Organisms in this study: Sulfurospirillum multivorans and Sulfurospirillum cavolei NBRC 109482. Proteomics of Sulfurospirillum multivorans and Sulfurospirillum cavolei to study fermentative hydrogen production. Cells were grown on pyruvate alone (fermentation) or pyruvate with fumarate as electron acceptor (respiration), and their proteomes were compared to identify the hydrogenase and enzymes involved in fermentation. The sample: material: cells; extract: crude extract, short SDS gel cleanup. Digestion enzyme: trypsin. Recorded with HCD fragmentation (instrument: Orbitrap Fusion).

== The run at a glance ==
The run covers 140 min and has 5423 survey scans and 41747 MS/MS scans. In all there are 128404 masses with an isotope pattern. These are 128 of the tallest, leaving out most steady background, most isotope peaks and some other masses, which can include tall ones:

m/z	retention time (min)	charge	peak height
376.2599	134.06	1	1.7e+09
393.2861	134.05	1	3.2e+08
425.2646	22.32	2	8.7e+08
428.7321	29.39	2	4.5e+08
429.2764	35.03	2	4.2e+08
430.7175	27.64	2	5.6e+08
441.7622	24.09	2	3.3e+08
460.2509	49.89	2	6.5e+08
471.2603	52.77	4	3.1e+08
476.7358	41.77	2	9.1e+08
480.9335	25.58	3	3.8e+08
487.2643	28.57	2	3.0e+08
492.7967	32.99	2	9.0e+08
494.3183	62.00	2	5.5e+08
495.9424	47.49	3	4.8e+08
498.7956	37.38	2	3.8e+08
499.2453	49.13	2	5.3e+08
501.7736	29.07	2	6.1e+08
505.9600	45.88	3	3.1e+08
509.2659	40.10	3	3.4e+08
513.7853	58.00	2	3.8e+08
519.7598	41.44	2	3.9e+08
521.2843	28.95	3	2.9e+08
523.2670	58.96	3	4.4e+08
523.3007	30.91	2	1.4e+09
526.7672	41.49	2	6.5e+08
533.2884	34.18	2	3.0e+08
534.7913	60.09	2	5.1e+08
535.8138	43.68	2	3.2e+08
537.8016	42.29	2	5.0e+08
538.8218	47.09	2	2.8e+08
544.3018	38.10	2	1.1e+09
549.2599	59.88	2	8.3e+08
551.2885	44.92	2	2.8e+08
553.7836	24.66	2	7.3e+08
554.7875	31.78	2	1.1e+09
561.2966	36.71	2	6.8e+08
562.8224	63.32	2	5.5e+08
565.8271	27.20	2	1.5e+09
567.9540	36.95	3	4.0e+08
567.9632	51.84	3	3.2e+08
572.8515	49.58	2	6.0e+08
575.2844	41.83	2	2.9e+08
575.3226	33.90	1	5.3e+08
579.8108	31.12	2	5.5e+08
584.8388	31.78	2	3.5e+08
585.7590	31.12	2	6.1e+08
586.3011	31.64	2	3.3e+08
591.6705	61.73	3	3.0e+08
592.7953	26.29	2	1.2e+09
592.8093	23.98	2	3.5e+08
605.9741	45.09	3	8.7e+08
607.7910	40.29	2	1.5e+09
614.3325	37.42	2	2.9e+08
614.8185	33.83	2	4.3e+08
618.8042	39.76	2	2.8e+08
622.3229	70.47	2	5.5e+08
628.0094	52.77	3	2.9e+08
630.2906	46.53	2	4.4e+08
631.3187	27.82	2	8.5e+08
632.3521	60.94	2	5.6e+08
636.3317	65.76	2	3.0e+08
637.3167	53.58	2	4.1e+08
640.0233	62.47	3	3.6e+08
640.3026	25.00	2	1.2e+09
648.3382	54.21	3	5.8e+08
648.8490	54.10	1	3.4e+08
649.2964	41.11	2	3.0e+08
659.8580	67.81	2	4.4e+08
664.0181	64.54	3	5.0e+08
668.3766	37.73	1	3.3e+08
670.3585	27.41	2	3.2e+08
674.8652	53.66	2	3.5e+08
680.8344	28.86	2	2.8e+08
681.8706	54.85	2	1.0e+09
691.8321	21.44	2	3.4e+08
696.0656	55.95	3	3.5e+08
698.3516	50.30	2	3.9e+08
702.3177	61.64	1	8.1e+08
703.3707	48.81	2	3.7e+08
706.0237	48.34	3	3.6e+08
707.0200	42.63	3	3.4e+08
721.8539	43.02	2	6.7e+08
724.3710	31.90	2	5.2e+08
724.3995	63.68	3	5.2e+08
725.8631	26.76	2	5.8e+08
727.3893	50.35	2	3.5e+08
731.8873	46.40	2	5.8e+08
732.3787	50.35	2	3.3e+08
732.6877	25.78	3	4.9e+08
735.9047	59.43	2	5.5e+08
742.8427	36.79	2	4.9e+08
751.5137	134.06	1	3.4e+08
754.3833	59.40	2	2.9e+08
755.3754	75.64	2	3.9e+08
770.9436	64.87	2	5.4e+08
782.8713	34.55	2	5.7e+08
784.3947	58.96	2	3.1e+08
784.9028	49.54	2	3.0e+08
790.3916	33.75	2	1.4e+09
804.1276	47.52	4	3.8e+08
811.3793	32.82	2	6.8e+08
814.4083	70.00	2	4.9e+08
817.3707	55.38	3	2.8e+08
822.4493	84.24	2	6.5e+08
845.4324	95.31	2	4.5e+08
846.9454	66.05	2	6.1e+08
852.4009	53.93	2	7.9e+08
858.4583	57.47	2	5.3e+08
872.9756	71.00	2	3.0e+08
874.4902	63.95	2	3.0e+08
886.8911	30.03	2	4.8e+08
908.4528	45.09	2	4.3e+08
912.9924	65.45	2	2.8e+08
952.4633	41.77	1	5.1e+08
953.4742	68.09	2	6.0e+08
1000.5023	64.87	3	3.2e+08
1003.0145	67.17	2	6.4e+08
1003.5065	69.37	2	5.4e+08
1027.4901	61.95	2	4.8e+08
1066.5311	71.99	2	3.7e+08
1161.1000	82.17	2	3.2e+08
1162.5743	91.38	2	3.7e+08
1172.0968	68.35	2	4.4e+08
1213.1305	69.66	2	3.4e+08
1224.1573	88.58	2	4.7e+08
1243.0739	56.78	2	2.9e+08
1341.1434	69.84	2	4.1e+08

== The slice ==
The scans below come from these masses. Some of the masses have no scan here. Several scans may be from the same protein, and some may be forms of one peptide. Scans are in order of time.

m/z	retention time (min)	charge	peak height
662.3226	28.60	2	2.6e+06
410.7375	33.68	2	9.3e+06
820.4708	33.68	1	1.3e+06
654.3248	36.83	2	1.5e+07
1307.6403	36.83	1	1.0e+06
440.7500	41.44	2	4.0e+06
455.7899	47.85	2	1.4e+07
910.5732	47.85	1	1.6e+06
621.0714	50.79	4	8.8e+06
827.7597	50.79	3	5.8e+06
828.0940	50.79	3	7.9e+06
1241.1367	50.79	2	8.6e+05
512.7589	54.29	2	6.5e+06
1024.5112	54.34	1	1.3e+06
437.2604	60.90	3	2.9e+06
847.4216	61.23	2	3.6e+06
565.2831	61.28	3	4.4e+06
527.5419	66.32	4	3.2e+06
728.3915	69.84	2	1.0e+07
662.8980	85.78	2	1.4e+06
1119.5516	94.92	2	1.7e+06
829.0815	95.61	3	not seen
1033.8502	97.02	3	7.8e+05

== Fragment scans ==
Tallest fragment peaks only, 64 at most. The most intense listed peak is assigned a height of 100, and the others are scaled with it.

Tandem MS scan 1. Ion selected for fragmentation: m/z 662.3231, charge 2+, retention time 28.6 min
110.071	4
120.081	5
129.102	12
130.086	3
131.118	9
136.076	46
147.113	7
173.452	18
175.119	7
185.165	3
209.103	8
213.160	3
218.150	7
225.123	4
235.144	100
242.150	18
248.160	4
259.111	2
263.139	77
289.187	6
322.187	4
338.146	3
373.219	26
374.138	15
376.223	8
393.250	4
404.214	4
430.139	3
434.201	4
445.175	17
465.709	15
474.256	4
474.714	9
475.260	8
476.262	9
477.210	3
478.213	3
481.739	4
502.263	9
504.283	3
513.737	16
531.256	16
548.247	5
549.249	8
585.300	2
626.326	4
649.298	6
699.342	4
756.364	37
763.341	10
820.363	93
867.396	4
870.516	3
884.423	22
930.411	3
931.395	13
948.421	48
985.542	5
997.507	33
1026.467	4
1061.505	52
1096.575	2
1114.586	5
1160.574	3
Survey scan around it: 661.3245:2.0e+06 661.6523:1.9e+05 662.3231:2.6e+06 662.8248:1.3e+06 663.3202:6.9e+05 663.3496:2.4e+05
Explained peaks: y1 +R at 175.119, y3 +PT at 373.219, y4 +E at 502.263, y5 +M[+15.9949] at 649.298, y6 +N at 763.341, y7 +G at 820.363, y8 +Q at 948.421, y8²⁺ at 474.714, y9 +L at 1061.505, y9²⁺ at 531.256, y10 +V at 1160.574, b2 +YV at 263.139, b3 +L at 376.223, b4 +Q at 504.283, y5-CH4SO at 585.300, y6-CH4SO at 699.342, y7-CH4SO at 756.364, y8-CH4SO at 884.423, y8-H2O at 930.411, y8-NH3 at 931.395, y8-H2O²⁺ at 465.709, y9-CH4SO at 997.507, y10-CH4SO at 1096.575, a2 at 235.144, internal VL-CO at 185.165, internal VL at 213.160, internal LQ at 242.150, internal M[+15.9949]EP at 374.138, immonium Y at 136.076
Candidates:
1. YVLQGNM[+15.9949]EPTR, 99%

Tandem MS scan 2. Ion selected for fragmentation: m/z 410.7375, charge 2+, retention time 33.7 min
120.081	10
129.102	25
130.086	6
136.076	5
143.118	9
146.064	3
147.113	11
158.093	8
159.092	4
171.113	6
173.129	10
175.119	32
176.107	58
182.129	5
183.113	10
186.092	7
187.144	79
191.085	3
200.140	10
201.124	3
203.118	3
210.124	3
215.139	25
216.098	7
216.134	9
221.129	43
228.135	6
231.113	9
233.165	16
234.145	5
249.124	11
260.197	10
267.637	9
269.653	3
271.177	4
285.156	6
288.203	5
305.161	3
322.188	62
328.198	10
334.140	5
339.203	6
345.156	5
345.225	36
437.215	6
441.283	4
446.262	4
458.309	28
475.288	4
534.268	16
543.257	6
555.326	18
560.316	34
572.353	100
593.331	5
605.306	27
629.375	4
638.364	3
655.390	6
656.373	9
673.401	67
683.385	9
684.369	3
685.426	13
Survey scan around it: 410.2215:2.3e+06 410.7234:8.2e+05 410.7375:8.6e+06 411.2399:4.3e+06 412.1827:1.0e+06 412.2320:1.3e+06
Explained peaks: y1 +R at 175.119, y2 +I at 288.203, y3 +G at 345.225, y4 +L at 458.309, y5 +N at 572.353, y6 +T at 673.401, b2 +FT at 249.124, y1-NH3 at 158.093, y2-NH3 at 271.177, y3-NH3 at 328.198, y4-NH3 at 441.283, y5-NH3 at 555.326, y6-H2O at 655.390, y6-NH3 at 656.373, b2-H2O at 231.113, b3-H2O at 345.156, a2 at 221.129, internal LG-CO at 143.118, internal LG at 171.113, internal NL-CO at 200.140, internal TN at 216.098, internal NL at 228.135, internal NLG at 285.156, immonium F at 120.081
Candidates:
1. FTNLGIR, 99%

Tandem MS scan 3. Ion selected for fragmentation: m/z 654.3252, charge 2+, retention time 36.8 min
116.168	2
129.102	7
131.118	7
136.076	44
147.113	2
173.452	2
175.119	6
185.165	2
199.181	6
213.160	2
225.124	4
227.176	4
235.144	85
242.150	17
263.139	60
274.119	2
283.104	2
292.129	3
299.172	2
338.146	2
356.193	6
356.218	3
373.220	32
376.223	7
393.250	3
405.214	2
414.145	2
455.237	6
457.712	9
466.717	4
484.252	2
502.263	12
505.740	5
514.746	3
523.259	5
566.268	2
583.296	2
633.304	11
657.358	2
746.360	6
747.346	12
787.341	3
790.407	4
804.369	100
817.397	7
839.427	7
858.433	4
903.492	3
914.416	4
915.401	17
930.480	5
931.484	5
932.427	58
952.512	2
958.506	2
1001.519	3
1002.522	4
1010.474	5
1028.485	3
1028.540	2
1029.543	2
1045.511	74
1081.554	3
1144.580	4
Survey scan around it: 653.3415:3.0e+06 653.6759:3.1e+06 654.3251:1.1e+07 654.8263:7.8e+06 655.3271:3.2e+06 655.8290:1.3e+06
Against scan 1, this peptide measures about 16.00 Da lighter. The peaks in common include scan 1's b2, b3, y1, y3 and y4. Shifted by that mass, divided by the ion's charge: scan 1's y5 to 633.304, y6 to 747.346, y7 to 804.369, y8 to 932.427, y8²⁺ to 466.717.
Explained peaks: y1 +R at 175.119, y3 +PT at 373.220, y4 +E at 502.263, y5 +M at 633.304, y6 +N at 747.346, y7 +G at 804.369, y8 +Q at 932.427, y8²⁺ at 466.717, y9 +L at 1045.511, y9²⁺ at 523.259, y10 +V at 1144.580, b2 +YV at 263.139, b3 +L at 376.223, y3-NH3 at 356.193, y4-H2O at 484.252, y7-NH3 at 787.341, y8-H2O at 914.416, y8-NH3 at 915.401, y8-H2O²⁺ at 457.712, y9-NH3 at 1028.485, y9-NH3²⁺ at 514.746, a2 at 235.144, internal VL-CO at 185.165, internal VL at 213.160, internal LQ at 242.150, internal LQG at 299.172, immonium Y at 136.076
Candidates:
1. YVLQGNMEPTR, 99%

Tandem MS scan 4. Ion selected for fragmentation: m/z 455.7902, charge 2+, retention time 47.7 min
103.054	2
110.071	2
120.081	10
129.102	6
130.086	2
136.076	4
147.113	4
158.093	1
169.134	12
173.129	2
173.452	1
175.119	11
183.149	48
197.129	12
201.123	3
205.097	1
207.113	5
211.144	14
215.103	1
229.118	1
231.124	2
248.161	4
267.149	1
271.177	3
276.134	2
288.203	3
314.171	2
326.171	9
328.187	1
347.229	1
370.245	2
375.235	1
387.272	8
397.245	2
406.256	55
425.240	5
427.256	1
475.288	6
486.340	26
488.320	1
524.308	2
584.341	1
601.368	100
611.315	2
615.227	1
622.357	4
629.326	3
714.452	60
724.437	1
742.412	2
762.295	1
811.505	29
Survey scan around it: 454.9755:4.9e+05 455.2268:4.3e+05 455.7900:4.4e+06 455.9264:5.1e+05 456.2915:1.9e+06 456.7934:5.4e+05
Explained peaks: y1 +R at 175.119, y2 +L at 288.203, y3 +V at 387.272, y4 +V at 486.340, y5 +D at 601.368, y6 +I at 714.452, y7 +P at 811.505, y7²⁺ at 406.256, b2 +VP at 197.129, b4 +ID at 425.240, b5 +V at 524.308, y1-NH3 at 158.093, y2-NH3 at 271.177, y3-NH3 at 370.245, y5-NH3 at 584.341, a2 at 169.134, a4 at 397.245, internal PI-CO at 183.149, internal ID-CO at 201.123, internal PI at 211.144, internal DV at 215.103, internal ID at 229.118, internal DVV at 314.171, internal PID at 326.171, internal IDV at 328.187, internal IDVV at 427.256
Candidates:
1. VPIDVVLR, 99%

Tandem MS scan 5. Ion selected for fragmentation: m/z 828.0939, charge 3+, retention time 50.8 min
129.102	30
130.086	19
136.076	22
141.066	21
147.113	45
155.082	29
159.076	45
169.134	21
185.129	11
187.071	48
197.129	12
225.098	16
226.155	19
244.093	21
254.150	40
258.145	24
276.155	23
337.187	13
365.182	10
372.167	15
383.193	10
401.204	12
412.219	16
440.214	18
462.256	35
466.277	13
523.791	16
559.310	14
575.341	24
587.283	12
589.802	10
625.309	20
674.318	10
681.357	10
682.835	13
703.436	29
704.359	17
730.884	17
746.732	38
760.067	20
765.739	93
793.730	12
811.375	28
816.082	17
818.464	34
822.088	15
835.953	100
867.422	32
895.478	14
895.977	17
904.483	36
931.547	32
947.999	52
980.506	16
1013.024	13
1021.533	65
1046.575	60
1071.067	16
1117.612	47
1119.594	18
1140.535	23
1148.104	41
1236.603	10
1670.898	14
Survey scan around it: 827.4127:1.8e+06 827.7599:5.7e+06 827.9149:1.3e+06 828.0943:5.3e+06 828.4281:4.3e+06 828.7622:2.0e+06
Explained peaks: y1 +K at 147.113, y2 +E at 276.155, y4 +SV at 462.256, y5 +L at 575.341, y6 +K at 703.436, y7 +D at 818.464, y8 +L at 931.547, y8²⁺ at 466.277, y9 +D at 1046.575, y9²⁺ at 523.791, y10 +A at 1117.612, y10²⁺ at 559.310, y13²⁺ +TNQ at 730.884, y15 +PI at 1670.898, y15²⁺ at 835.953, y16²⁺ +H at 904.483, y17²⁺ +S at 947.999, y18²⁺ +F at 1021.533, y19²⁺ +V at 1071.067, y20²⁺ +P at 1119.594, y20³⁺ at 746.732, y21²⁺ +G at 1148.104, y21³⁺ at 765.739, b2 +GE at 187.071, b3 +G at 244.093, b5 +PV at 440.214, b6 +F at 587.283, b7 +S at 674.318, b8 +H at 811.375, b12 at 1236.603, b13²⁺ +Q at 682.835, y1-H2O at 129.102, y1-NH3 at 130.086, y2-H2O at 258.145, y16-H2O²⁺ at 895.478, y16-NH3²⁺ at 895.977, y18-NH3²⁺ at 1013.024, a2 at 159.076, a5 at 412.219, p-NH3³⁺ at 822.088, internal GP at 155.082, internal PV-CO at 169.134, internal PV at 197.129, internal SH at 225.098, internal GPV at 254.150, internal FSH at 372.167, internal EGPV at 383.193
Candidates:
1. GEGPVFSHPITNQADLDKLSVEK isolated at M+1, 99%

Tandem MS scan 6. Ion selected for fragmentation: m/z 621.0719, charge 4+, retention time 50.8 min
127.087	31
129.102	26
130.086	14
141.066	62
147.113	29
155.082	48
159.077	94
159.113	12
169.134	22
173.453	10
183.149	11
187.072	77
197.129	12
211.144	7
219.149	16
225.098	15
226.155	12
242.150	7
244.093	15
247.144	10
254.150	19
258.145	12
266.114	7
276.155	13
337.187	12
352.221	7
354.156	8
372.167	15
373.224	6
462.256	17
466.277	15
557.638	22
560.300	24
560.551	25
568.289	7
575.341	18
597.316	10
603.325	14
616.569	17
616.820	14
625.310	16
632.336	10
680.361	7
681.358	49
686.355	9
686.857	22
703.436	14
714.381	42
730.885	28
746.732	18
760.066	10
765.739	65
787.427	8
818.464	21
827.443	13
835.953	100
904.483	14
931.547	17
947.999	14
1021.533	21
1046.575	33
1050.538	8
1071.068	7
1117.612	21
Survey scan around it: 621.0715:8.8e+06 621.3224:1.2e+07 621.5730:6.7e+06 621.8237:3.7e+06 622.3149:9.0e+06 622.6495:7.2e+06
Explained peaks: y1 +K at 147.113, y2 +E at 276.155, y4 +SV at 462.256, y5 +L at 575.341, y6 +K at 703.436, y6²⁺ at 352.221, y7 +D at 818.464, y8 +L at 931.547, y8²⁺ at 466.277, y9 +D at 1046.575, y10 +A at 1117.612, y12²⁺ +NQ at 680.361, y13²⁺ +T at 730.885, y14²⁺ +I at 787.427, y15²⁺ +P at 835.953, y15³⁺ at 557.638, y16²⁺ +H at 904.483, y16³⁺ at 603.325, y17²⁺ +S at 947.999, y17³⁺ at 632.336, y18²⁺ +F at 1021.533, y18³⁺ at 681.358, y19²⁺ +V at 1071.068, y19³⁺ at 714.381, y20³⁺ +P at 746.732, y20⁴⁺ at 560.300, y21³⁺ +G at 765.739, b2 +GE at 187.072, b3 +G at 244.093, y1-H2O at 129.102, y1-NH3 at 130.086, y2-H2O at 258.145, y15-NH3²⁺ at 827.443, a2 at 159.077, p-H2O⁴⁺ at 616.569, p-NH3⁴⁺ at 616.820, internal GP-CO at 127.087, internal GP at 155.082, internal PV-CO at 169.134, internal PI-CO at 183.149, internal PV at 197.129, internal PI at 211.144, internal VF-CO at 219.149, internal SH at 225.098, internal VF at 247.144, internal GPV at 254.150, internal FSH-H2O at 354.156, internal FSH at 372.167, internal PVFSH at 568.289, y20⁴⁺ 13C at 560.551
Candidates:
1. GEGPVFSHPITNQADLDKLSVEK, 99%

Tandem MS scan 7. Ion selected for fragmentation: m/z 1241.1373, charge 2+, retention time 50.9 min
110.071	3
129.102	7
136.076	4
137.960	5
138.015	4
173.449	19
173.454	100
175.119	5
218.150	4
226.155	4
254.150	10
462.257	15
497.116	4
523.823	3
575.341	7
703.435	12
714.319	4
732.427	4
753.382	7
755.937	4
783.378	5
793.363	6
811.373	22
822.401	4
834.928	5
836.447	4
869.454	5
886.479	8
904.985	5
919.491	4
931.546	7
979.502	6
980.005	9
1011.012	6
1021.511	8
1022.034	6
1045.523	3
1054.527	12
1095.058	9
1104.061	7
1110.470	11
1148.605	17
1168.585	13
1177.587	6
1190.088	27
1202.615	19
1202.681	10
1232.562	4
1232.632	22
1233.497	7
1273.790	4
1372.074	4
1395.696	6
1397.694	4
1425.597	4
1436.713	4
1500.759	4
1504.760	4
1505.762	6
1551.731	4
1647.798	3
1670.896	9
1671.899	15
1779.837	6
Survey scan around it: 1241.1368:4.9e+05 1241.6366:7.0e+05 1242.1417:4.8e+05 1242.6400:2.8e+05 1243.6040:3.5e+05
Same neutral mass as scan 6, in a different charge state and at about the same time. The peaks in common include scan 6's y4, y5, y6 and y8.
Explained peaks: y4 at 462.257, y5 +L at 575.341, y6 +K at 703.435, y8 +LD at 931.546, y15 at 1670.896, b8 at 811.373, b10 +PI at 1021.511, y1-H2O at 129.102, b8-H2O at 793.363, b20-NH3²⁺ at 1045.523, a8 at 783.378, p-NH3²⁺ at 1232.632, internal GPV at 254.150, immonium H at 110.071, y15 13C at 1671.899
Candidates:
1. GEGPVFSHPITNQADLDKLSVEK, 90%

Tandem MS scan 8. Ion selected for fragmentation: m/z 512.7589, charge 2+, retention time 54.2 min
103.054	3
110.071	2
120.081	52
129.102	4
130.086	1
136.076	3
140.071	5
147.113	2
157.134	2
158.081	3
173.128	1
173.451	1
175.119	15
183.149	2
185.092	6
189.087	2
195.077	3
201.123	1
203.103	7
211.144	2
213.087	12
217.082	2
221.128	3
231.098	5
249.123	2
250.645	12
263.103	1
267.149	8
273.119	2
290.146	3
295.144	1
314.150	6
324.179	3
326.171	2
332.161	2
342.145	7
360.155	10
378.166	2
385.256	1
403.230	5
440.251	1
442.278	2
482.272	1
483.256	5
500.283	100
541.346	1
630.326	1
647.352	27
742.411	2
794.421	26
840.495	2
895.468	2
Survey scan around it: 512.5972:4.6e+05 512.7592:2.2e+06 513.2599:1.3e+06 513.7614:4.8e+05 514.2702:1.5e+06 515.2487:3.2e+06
Explained peaks: y1 +R at 175.119, y2 +D at 290.146, y3 +L at 403.230, y4 +P at 500.283, y4²⁺ at 250.645, y5 +F at 647.352, y5²⁺ at 324.179, y6 +F at 794.421, y7 +T at 895.468, b2 +ET at 231.098, b3 +F at 378.166, y2-NH3 at 273.119, y4-H2O at 482.272, y4-NH3 at 483.256, y5-NH3 at 630.326, b2-H2O at 213.087, b3-H2O at 360.155, a2 at 203.103, internal PL-CO at 183.149, internal PL at 211.144, internal TF-CO at 221.128, internal TF at 249.123, internal FF-CO at 267.149, internal FF at 295.144, internal PLD at 326.171, immonium F at 120.081
Candidates:
1. ETFFPLDR, 99%

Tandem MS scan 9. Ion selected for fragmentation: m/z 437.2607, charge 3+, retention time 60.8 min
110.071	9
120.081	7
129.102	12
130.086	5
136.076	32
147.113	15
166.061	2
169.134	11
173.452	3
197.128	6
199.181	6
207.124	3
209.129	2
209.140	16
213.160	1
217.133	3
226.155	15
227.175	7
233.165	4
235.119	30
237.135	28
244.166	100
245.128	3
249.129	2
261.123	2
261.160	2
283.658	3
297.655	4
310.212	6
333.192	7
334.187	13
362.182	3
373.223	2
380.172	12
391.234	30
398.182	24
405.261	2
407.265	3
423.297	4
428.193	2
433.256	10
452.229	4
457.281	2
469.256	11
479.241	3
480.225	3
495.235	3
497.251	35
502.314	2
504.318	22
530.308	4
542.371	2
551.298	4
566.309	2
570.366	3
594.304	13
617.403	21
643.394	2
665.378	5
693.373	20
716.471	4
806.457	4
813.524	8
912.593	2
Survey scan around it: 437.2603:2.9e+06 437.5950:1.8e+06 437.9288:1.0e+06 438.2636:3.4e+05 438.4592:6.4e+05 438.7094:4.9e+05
Explained peaks: y1 +K at 147.113, y2 +P at 244.166, y3 +F at 391.234, y4 +L at 504.318, y5 +I at 617.403, y6 +V at 716.471, y7 +P at 813.524, y7²⁺ at 407.265, y8 +V at 912.593, b2 +YP at 261.123, b3 +H at 398.182, b4 +V at 497.251, b4²⁺ at 249.129, b5 +P at 594.304, b5²⁺ at 297.655, b6 +V at 693.373, b7 +I at 806.457, y1-H2O at 129.102, y1-NH3 at 130.086, y2-H2O at 226.155, y3-H2O at 373.223, b3-H2O at 380.172, b4-H2O at 479.241, a4 at 469.256, a5 at 566.309, a6 at 665.378, internal VP-CO at 169.134, internal VP at 197.128, internal IL-CO at 199.181, internal PH-CO at 207.124, internal HV-CO at 209.140, internal VI at 213.160, internal FP-CO at 217.133, internal IL at 227.175, internal LF-CO at 233.165, internal PH at 235.119, internal HV at 237.135, internal FP at 245.128, internal LF at 261.160, internal PVI at 310.212, internal PHV at 334.187, internal PVIL at 423.297, internal HVPV at 433.256, internal PHVPV at 530.308, internal PVILF at 570.366, internal PHVPVI at 643.394, immonium H at 110.071, immonium F at 120.081, immonium Y at 136.076
Candidates:
1. YPHVPVILFPK, 99%

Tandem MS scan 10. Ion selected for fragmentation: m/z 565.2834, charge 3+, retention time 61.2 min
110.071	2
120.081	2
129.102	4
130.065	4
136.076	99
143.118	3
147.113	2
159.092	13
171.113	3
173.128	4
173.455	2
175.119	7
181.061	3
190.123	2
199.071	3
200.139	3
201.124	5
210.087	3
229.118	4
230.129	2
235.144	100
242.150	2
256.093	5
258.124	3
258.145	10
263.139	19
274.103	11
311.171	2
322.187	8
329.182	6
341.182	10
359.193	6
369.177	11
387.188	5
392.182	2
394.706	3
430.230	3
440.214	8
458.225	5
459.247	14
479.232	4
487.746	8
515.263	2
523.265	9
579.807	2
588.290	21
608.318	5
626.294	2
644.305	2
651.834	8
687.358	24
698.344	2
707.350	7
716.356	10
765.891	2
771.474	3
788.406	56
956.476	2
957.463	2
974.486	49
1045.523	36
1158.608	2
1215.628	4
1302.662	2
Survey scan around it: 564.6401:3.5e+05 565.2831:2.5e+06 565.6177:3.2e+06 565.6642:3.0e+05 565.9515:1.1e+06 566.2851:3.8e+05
Explained peaks: y1 +R at 175.119, y2 +F at 322.187, y3 +H at 459.247, y3²⁺ at 230.129, y4 +E at 588.290, y5 +V at 687.358, y6 +T at 788.406, y6²⁺ at 394.706, y7 +W at 974.486, y7²⁺ at 487.746, y8 +A at 1045.523, y8²⁺ at 523.265, y9 +L at 1158.608, y9²⁺ at 579.807, y10 +G at 1215.628, y10²⁺ at 608.318, y11 +S at 1302.662, y11²⁺ at 651.834, y12²⁺ +E at 716.356, y13²⁺ +V at 765.891, b2 +YV at 263.139, b3 +E at 392.182, y7-H2O at 956.476, y7-NH3 at 957.463, y7-NH3²⁺ at 479.232, y12-H2O²⁺ at 707.350, a2 at 235.144, internal GL-CO at 143.118, internal GL at 171.113, internal TV-CO at 173.128, internal TV at 201.124, internal VE at 229.118, internal GLA at 242.150, internal ESG-H2O at 256.093, internal AW at 258.124, internal SGL at 258.145, internal ESG at 274.103, internal SGLA at 329.182, internal ESGL at 387.188, immonium H at 110.071, immonium F at 120.081, immonium Y at 136.076, immonium W at 159.092
Candidates:
1. YVESGLAWTVEHFR, 99%

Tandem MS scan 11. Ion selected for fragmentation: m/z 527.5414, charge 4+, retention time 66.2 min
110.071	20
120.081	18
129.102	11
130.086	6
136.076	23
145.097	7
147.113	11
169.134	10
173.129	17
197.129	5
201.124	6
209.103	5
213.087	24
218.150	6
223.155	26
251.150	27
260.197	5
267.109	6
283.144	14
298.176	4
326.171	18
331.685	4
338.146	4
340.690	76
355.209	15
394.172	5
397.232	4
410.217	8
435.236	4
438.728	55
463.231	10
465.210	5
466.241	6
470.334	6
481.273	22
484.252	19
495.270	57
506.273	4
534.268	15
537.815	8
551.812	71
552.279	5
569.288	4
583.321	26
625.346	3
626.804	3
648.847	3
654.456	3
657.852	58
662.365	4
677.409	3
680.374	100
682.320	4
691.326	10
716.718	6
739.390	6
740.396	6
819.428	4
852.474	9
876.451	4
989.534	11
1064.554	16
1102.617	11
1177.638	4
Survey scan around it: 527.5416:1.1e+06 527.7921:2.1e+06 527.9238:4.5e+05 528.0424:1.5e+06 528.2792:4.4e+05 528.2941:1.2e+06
Explained peaks: y1 +K at 147.113, y2 +A at 218.150, y3 +H at 355.209, y4 +E at 484.252, y5 +V at 583.321, y6 +P at 680.374, y6²⁺ at 340.690, y7²⁺ +I at 397.232, b2 +HI at 251.150, b5 +FNL at 625.346, b7 +GH at 819.428, b7²⁺ at 410.217, b8 +G at 876.451, b8²⁺ at 438.728, b9 +I at 989.534, b9²⁺ at 495.270, b10 +L at 1102.617, b10²⁺ at 551.812, b12²⁺ +PD at 657.852, y1-H2O at 129.102, y1-NH3 at 130.086, y2-NH3 at 201.124, y4-H2O at 466.241, y6-H2O at 662.365, y6-H2O²⁺ at 331.685, b12-H2O²⁺ at 648.847, a2 at 223.155, internal PV-CO at 169.134, internal PV at 197.129, internal HA at 209.103, internal PD at 213.087, internal EH at 267.109, internal LPD at 326.171, internal EHA at 338.146, internal PVEH at 463.231, internal PVEHA at 534.268, immonium H at 110.071, immonium F at 120.081
Candidates:
1. HIFNLGHGILPDIPVEHAK, 99%

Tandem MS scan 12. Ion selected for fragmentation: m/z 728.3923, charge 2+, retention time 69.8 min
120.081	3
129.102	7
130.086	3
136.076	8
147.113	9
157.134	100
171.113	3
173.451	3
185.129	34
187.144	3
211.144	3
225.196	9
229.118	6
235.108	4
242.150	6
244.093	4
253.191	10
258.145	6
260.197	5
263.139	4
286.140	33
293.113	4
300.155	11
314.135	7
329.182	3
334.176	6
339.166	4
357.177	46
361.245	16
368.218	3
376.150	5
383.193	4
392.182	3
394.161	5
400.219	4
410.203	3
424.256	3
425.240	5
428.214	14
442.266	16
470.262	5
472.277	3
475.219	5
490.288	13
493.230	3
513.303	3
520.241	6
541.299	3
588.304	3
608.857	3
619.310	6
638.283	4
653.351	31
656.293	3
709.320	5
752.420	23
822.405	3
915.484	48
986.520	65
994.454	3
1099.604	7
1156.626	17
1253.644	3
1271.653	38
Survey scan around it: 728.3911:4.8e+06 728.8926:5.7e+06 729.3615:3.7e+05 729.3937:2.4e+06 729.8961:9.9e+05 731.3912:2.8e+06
Explained peaks: y1 +K at 147.113, y2 +I at 260.197, y3 +T at 361.245, y4 +E at 490.288, y5 +Y at 653.351, y6 +V at 752.420, y7 +Y at 915.484, y8 +A at 986.520, y9 +L at 1099.604, y10 +G at 1156.626, y11 +D at 1271.653, b2 +AI at 185.129, b3 +D at 300.155, b4 +G at 357.177, b5 +L at 470.262, b6 +A at 541.299, y1-H2O at 129.102, y1-NH3 at 130.086, y4-H2O at 472.277, y11-H2O at 1253.644, b4-H2O at 339.166, a2 at 157.134, a4 at 329.182, a5 at 442.266, a6 at 513.303, internal GL at 171.113, internal ID at 229.118, internal AY at 235.108, internal GLA at 242.150, internal YV at 263.139, internal IDG at 286.140, internal YE at 293.113, internal AYV at 334.176, internal YET-H2O at 376.150, internal VYE at 392.182, internal YET at 394.161, internal VYET at 493.230, immonium Y at 136.076
Candidates:
1. AIDGLAYVYETIK, 99%

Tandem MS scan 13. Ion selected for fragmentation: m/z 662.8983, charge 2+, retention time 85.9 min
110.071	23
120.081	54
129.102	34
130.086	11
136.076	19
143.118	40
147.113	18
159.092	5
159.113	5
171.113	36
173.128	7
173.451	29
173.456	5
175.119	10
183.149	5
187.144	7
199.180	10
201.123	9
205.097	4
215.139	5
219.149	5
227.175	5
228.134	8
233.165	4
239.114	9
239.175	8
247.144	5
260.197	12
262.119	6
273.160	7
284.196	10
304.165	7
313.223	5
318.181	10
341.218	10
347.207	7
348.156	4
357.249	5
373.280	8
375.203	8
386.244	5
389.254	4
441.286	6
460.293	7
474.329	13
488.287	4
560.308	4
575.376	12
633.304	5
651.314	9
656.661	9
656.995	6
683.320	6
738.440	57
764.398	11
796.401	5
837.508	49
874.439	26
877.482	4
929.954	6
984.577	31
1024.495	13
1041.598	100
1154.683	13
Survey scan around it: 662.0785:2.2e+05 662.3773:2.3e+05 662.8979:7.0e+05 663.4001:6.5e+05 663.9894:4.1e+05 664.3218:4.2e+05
Explained peaks: y1 +K at 147.113, y2 +L at 260.197, y3 +I at 373.280, y4 +T at 474.329, y5 +T at 575.376, y6 +Y at 738.440, y7 +V at 837.508, y8 +F at 984.577, y9 +G at 1041.598, y10 +I at 1154.683, b2 +GL at 171.113, b3 +I at 284.196, b4 +G at 341.218, b5 +F at 488.287, y1-H2O at 129.102, y1-NH3 at 130.086, a2 at 143.118, a4 at 313.223, a5 at 460.293, internal TI-CO at 187.144, internal LI-CO at 199.180, internal GF at 205.097, internal TI at 215.139, internal FV-CO at 219.149, internal LI at 227.175, internal FV at 247.144, internal GFV at 304.165, internal IGF at 318.181, immonium F at 120.081, immonium Y at 136.076
Candidates:
1. GLIGFVYTTILK, 99%

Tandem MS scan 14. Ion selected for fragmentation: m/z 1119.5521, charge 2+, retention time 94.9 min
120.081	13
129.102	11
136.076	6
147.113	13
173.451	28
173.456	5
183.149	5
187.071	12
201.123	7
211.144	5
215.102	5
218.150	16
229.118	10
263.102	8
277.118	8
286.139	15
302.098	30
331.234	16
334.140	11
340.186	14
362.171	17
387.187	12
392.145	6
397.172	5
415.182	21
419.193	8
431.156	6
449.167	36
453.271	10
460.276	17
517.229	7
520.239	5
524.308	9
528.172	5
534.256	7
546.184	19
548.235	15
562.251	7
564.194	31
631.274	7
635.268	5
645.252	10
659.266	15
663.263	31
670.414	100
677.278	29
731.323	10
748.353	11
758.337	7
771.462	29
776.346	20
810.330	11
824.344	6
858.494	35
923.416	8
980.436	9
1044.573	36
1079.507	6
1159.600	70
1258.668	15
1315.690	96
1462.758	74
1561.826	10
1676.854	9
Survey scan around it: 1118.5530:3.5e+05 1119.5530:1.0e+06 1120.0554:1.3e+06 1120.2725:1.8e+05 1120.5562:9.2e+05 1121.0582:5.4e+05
Explained peaks: y1 +K at 147.113, y2 +A at 218.150, y3 +L at 331.234, y4 +E at 460.276, y6 +PI at 670.414, y7 +T at 771.462, y8 +S at 858.494, y9 +W at 1044.573, y10 +D at 1159.600, y11 +V at 1258.668, y12 +G at 1315.690, y13 +F at 1462.758, y14 +V at 1561.826, y15 +D at 1676.854, b2 +ID at 229.118, b3 +G at 286.139, b4 +E at 415.182, b5 +F at 562.251, b6 +D at 677.278, b7 +V at 776.346, b8 +F at 923.416, b9 +G at 980.436, b10 +V at 1079.507, y1-H2O at 129.102, b4-H2O at 397.172, b6-H2O at 659.266, b7-H2O at 758.337, a2 at 201.123, a4 at 387.187, a5 at 534.256, a7 at 748.353, internal PI-CO at 183.149, internal GE at 187.071, internal PI at 211.144, internal DV at 215.102, internal FD at 263.102, internal EF at 277.118, internal DGE at 302.098, internal GEF at 334.140, internal PIE at 340.186, internal FDV at 362.171, internal EFD at 392.145, internal DVFG at 419.193, internal DGEF at 449.167, internal PIEL at 453.271, internal PIELA at 524.308, immonium F at 120.081
Candidates:
1. IDGEFDVFGVDWSTPIELAK, 99%

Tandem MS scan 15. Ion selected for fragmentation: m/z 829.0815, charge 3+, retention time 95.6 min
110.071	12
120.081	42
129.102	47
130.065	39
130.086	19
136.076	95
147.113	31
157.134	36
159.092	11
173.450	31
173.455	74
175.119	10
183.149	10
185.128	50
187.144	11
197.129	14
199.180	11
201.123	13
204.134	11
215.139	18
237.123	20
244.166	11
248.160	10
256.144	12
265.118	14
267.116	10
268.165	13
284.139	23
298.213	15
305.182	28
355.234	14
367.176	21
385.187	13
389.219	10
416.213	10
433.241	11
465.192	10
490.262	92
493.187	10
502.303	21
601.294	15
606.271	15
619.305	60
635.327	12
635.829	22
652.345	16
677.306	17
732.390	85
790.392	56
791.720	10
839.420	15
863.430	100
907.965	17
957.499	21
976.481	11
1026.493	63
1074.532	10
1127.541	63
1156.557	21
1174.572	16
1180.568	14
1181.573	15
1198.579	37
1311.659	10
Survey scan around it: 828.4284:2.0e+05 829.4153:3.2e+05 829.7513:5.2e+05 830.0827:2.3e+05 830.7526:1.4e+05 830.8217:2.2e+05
Explained peaks: y1 +K at 147.113, y2 +T at 248.160, y3 +G at 305.182, y4 +Q at 433.241, y5 +G at 490.262, y6 +E at 619.305, y7 +I at 732.390, y8 +M at 863.430, y9 +Y at 1026.493, y10 +T at 1127.541, y11 +A at 1198.579, y12 +L at 1311.659, b2 +AL at 185.128, b3 +I at 298.213, b4 +G at 355.234, b5 +F at 502.303, b8 +C[+57.0215]GA at 790.392, b11 +PWT at 1174.572, y1-H2O at 129.102, y1-NH3 at 130.086, y4-NH3 at 416.213, y5-NH3²⁺ at 237.123, y6-H2O at 601.294, y11-H2O at 1180.568, y15-H2O²⁺ at 839.420, b11-H2O at 1156.557, a2 at 157.134, internal TL-CO at 187.144, internal TL-H2O at 197.129, internal TL at 215.139, internal PW-CO at 256.144, internal TY at 265.118, internal PW at 284.139, internal PWT-H2O at 367.176, internal PWT at 385.187, immonium F at 120.081, immonium Y at 136.076, immonium W at 159.092, y11-H2O 13C at 1181.573
Candidates:
1. ALIGFC[+57.0215]GAPWTLATYMIEGQGTK, 99%

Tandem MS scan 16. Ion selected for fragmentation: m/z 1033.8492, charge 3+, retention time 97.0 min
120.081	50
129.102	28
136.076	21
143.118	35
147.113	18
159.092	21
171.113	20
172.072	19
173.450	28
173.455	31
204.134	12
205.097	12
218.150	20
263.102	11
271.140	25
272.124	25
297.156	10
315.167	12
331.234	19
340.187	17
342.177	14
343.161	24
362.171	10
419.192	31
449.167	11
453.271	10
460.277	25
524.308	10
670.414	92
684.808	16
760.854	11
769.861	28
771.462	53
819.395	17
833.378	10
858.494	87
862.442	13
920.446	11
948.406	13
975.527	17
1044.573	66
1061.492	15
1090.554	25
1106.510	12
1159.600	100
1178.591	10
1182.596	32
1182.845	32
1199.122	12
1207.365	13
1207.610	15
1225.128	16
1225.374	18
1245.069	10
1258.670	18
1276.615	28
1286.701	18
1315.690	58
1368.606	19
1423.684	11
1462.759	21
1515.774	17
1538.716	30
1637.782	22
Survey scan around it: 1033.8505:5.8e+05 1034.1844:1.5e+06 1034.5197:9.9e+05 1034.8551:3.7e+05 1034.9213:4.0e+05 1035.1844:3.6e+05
Relative to scan 14, this peptide measures about 861.44 Da heavier. Shared peaks include that scan's y6, y7, y8, y9, y10, y11, y12 and y13. Shifted by that mass: scan 14's b2 to 1090.554 (b10 here), b4 to 1276.615 (b12 here), b5 to 1423.684 (b13 here), b6 to 1538.716 (b14 here), b7 to 1637.782 (b15 here).
Explained peaks: y1 +K at 147.113, y2 +A at 218.150, y3 +L at 331.234, y4 +E at 460.277, y6 +PI at 670.414, y7 +T at 771.462, y8 +S at 858.494, y9 +W at 1044.573, y10 +D at 1159.600, y11 +V at 1258.670, y12 +G at 1315.690, y13 +F at 1462.759, b2 +GI at 171.113, b4 +SG at 315.167, b8 at 862.442, b9 +I at 975.527, b10 +D at 1090.554, b12 +GE at 1276.615, b13 +F at 1423.684, b14 +D at 1538.716, b14²⁺ at 769.861, b15 +V at 1637.782, b15²⁺ at 819.395, y1-H2O at 129.102, b4-H2O at 297.156, b14-H2O²⁺ at 760.854, a2 at 143.118, internal FG at 205.097, internal FD at 263.102, internal GVD at 272.124, internal PIE at 340.187, internal FDV at 362.171, internal DVFG at 419.192, internal DGEF at 449.167, internal PIEL at 453.271, internal PIELA at 524.308, immonium F at 120.081, immonium Y at 136.076, immonium W at 159.092
Candidates:
1. GISGYLDRIDGEFDVFGVDWSTPIELAK, 99%

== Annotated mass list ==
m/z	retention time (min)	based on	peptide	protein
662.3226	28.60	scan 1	YVLQGNM[+15.9949]EPTR	hemE
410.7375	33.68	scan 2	FTNLGIR	proW
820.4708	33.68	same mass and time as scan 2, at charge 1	FTNLGIR	proW
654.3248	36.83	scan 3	YVLQGNMEPTR	hemE
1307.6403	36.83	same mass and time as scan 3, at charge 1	YVLQGNMEPTR	hemE
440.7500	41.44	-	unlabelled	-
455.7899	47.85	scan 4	VPIDVVLR	proW
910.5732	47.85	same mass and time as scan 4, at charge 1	VPIDVVLR	proW
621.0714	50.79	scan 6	GEGPVFSHPITNQADLDKLSVEK	hemE
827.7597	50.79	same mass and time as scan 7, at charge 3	GEGPVFSHPITNQADLDKLSVEK	hemE
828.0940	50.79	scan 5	GEGPVFSHPITNQADLDKLSVEK isolated at M+1	hemE
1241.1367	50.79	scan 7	GEGPVFSHPITNQADLDKLSVEK	hemE
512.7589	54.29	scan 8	ETFFPLDR	proW
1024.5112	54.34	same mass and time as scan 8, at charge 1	ETFFPLDR	proW
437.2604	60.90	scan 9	YPHVPVILFPK	hemE
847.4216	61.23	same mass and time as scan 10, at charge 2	YVESGLAWTVEHFR	proW
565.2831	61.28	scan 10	YVESGLAWTVEHFR	proW
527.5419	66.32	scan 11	HIFNLGHGILPDIPVEHAK	hemE
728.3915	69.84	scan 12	AIDGLAYVYETIK	hemE
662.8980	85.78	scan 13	GLIGFVYTTILK	proW
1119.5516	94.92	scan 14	IDGEFDVFGVDWSTPIELAK	hemE
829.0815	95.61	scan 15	ALIGFC[+57.0215]GAPWTLATYMIEGQGTK	hemE
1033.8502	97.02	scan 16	GISGYLDRIDGEFDVFGVDWSTPIELAK	hemE

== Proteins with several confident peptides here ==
- Scans 1, 3, 5, 6, 7, 9, 11, 12, 14, 15 and 16: 8 peptides of Uroporphyrinogen decarboxylase (hemE, A0AA86DYS0). These scans cover residues 88-123, 134-156, 232-270, 277-287 and 310-328 of its 340 residues.
- Scans 2, 4, 8, 10 and 13: 5 peptides of L-proline glycine betaine ABC transport system permease protein ProW (proW, A0AA86AIJ9). These scans cover residues 40-61, 69-76, 206-212 and 324-335 of its 341 residues.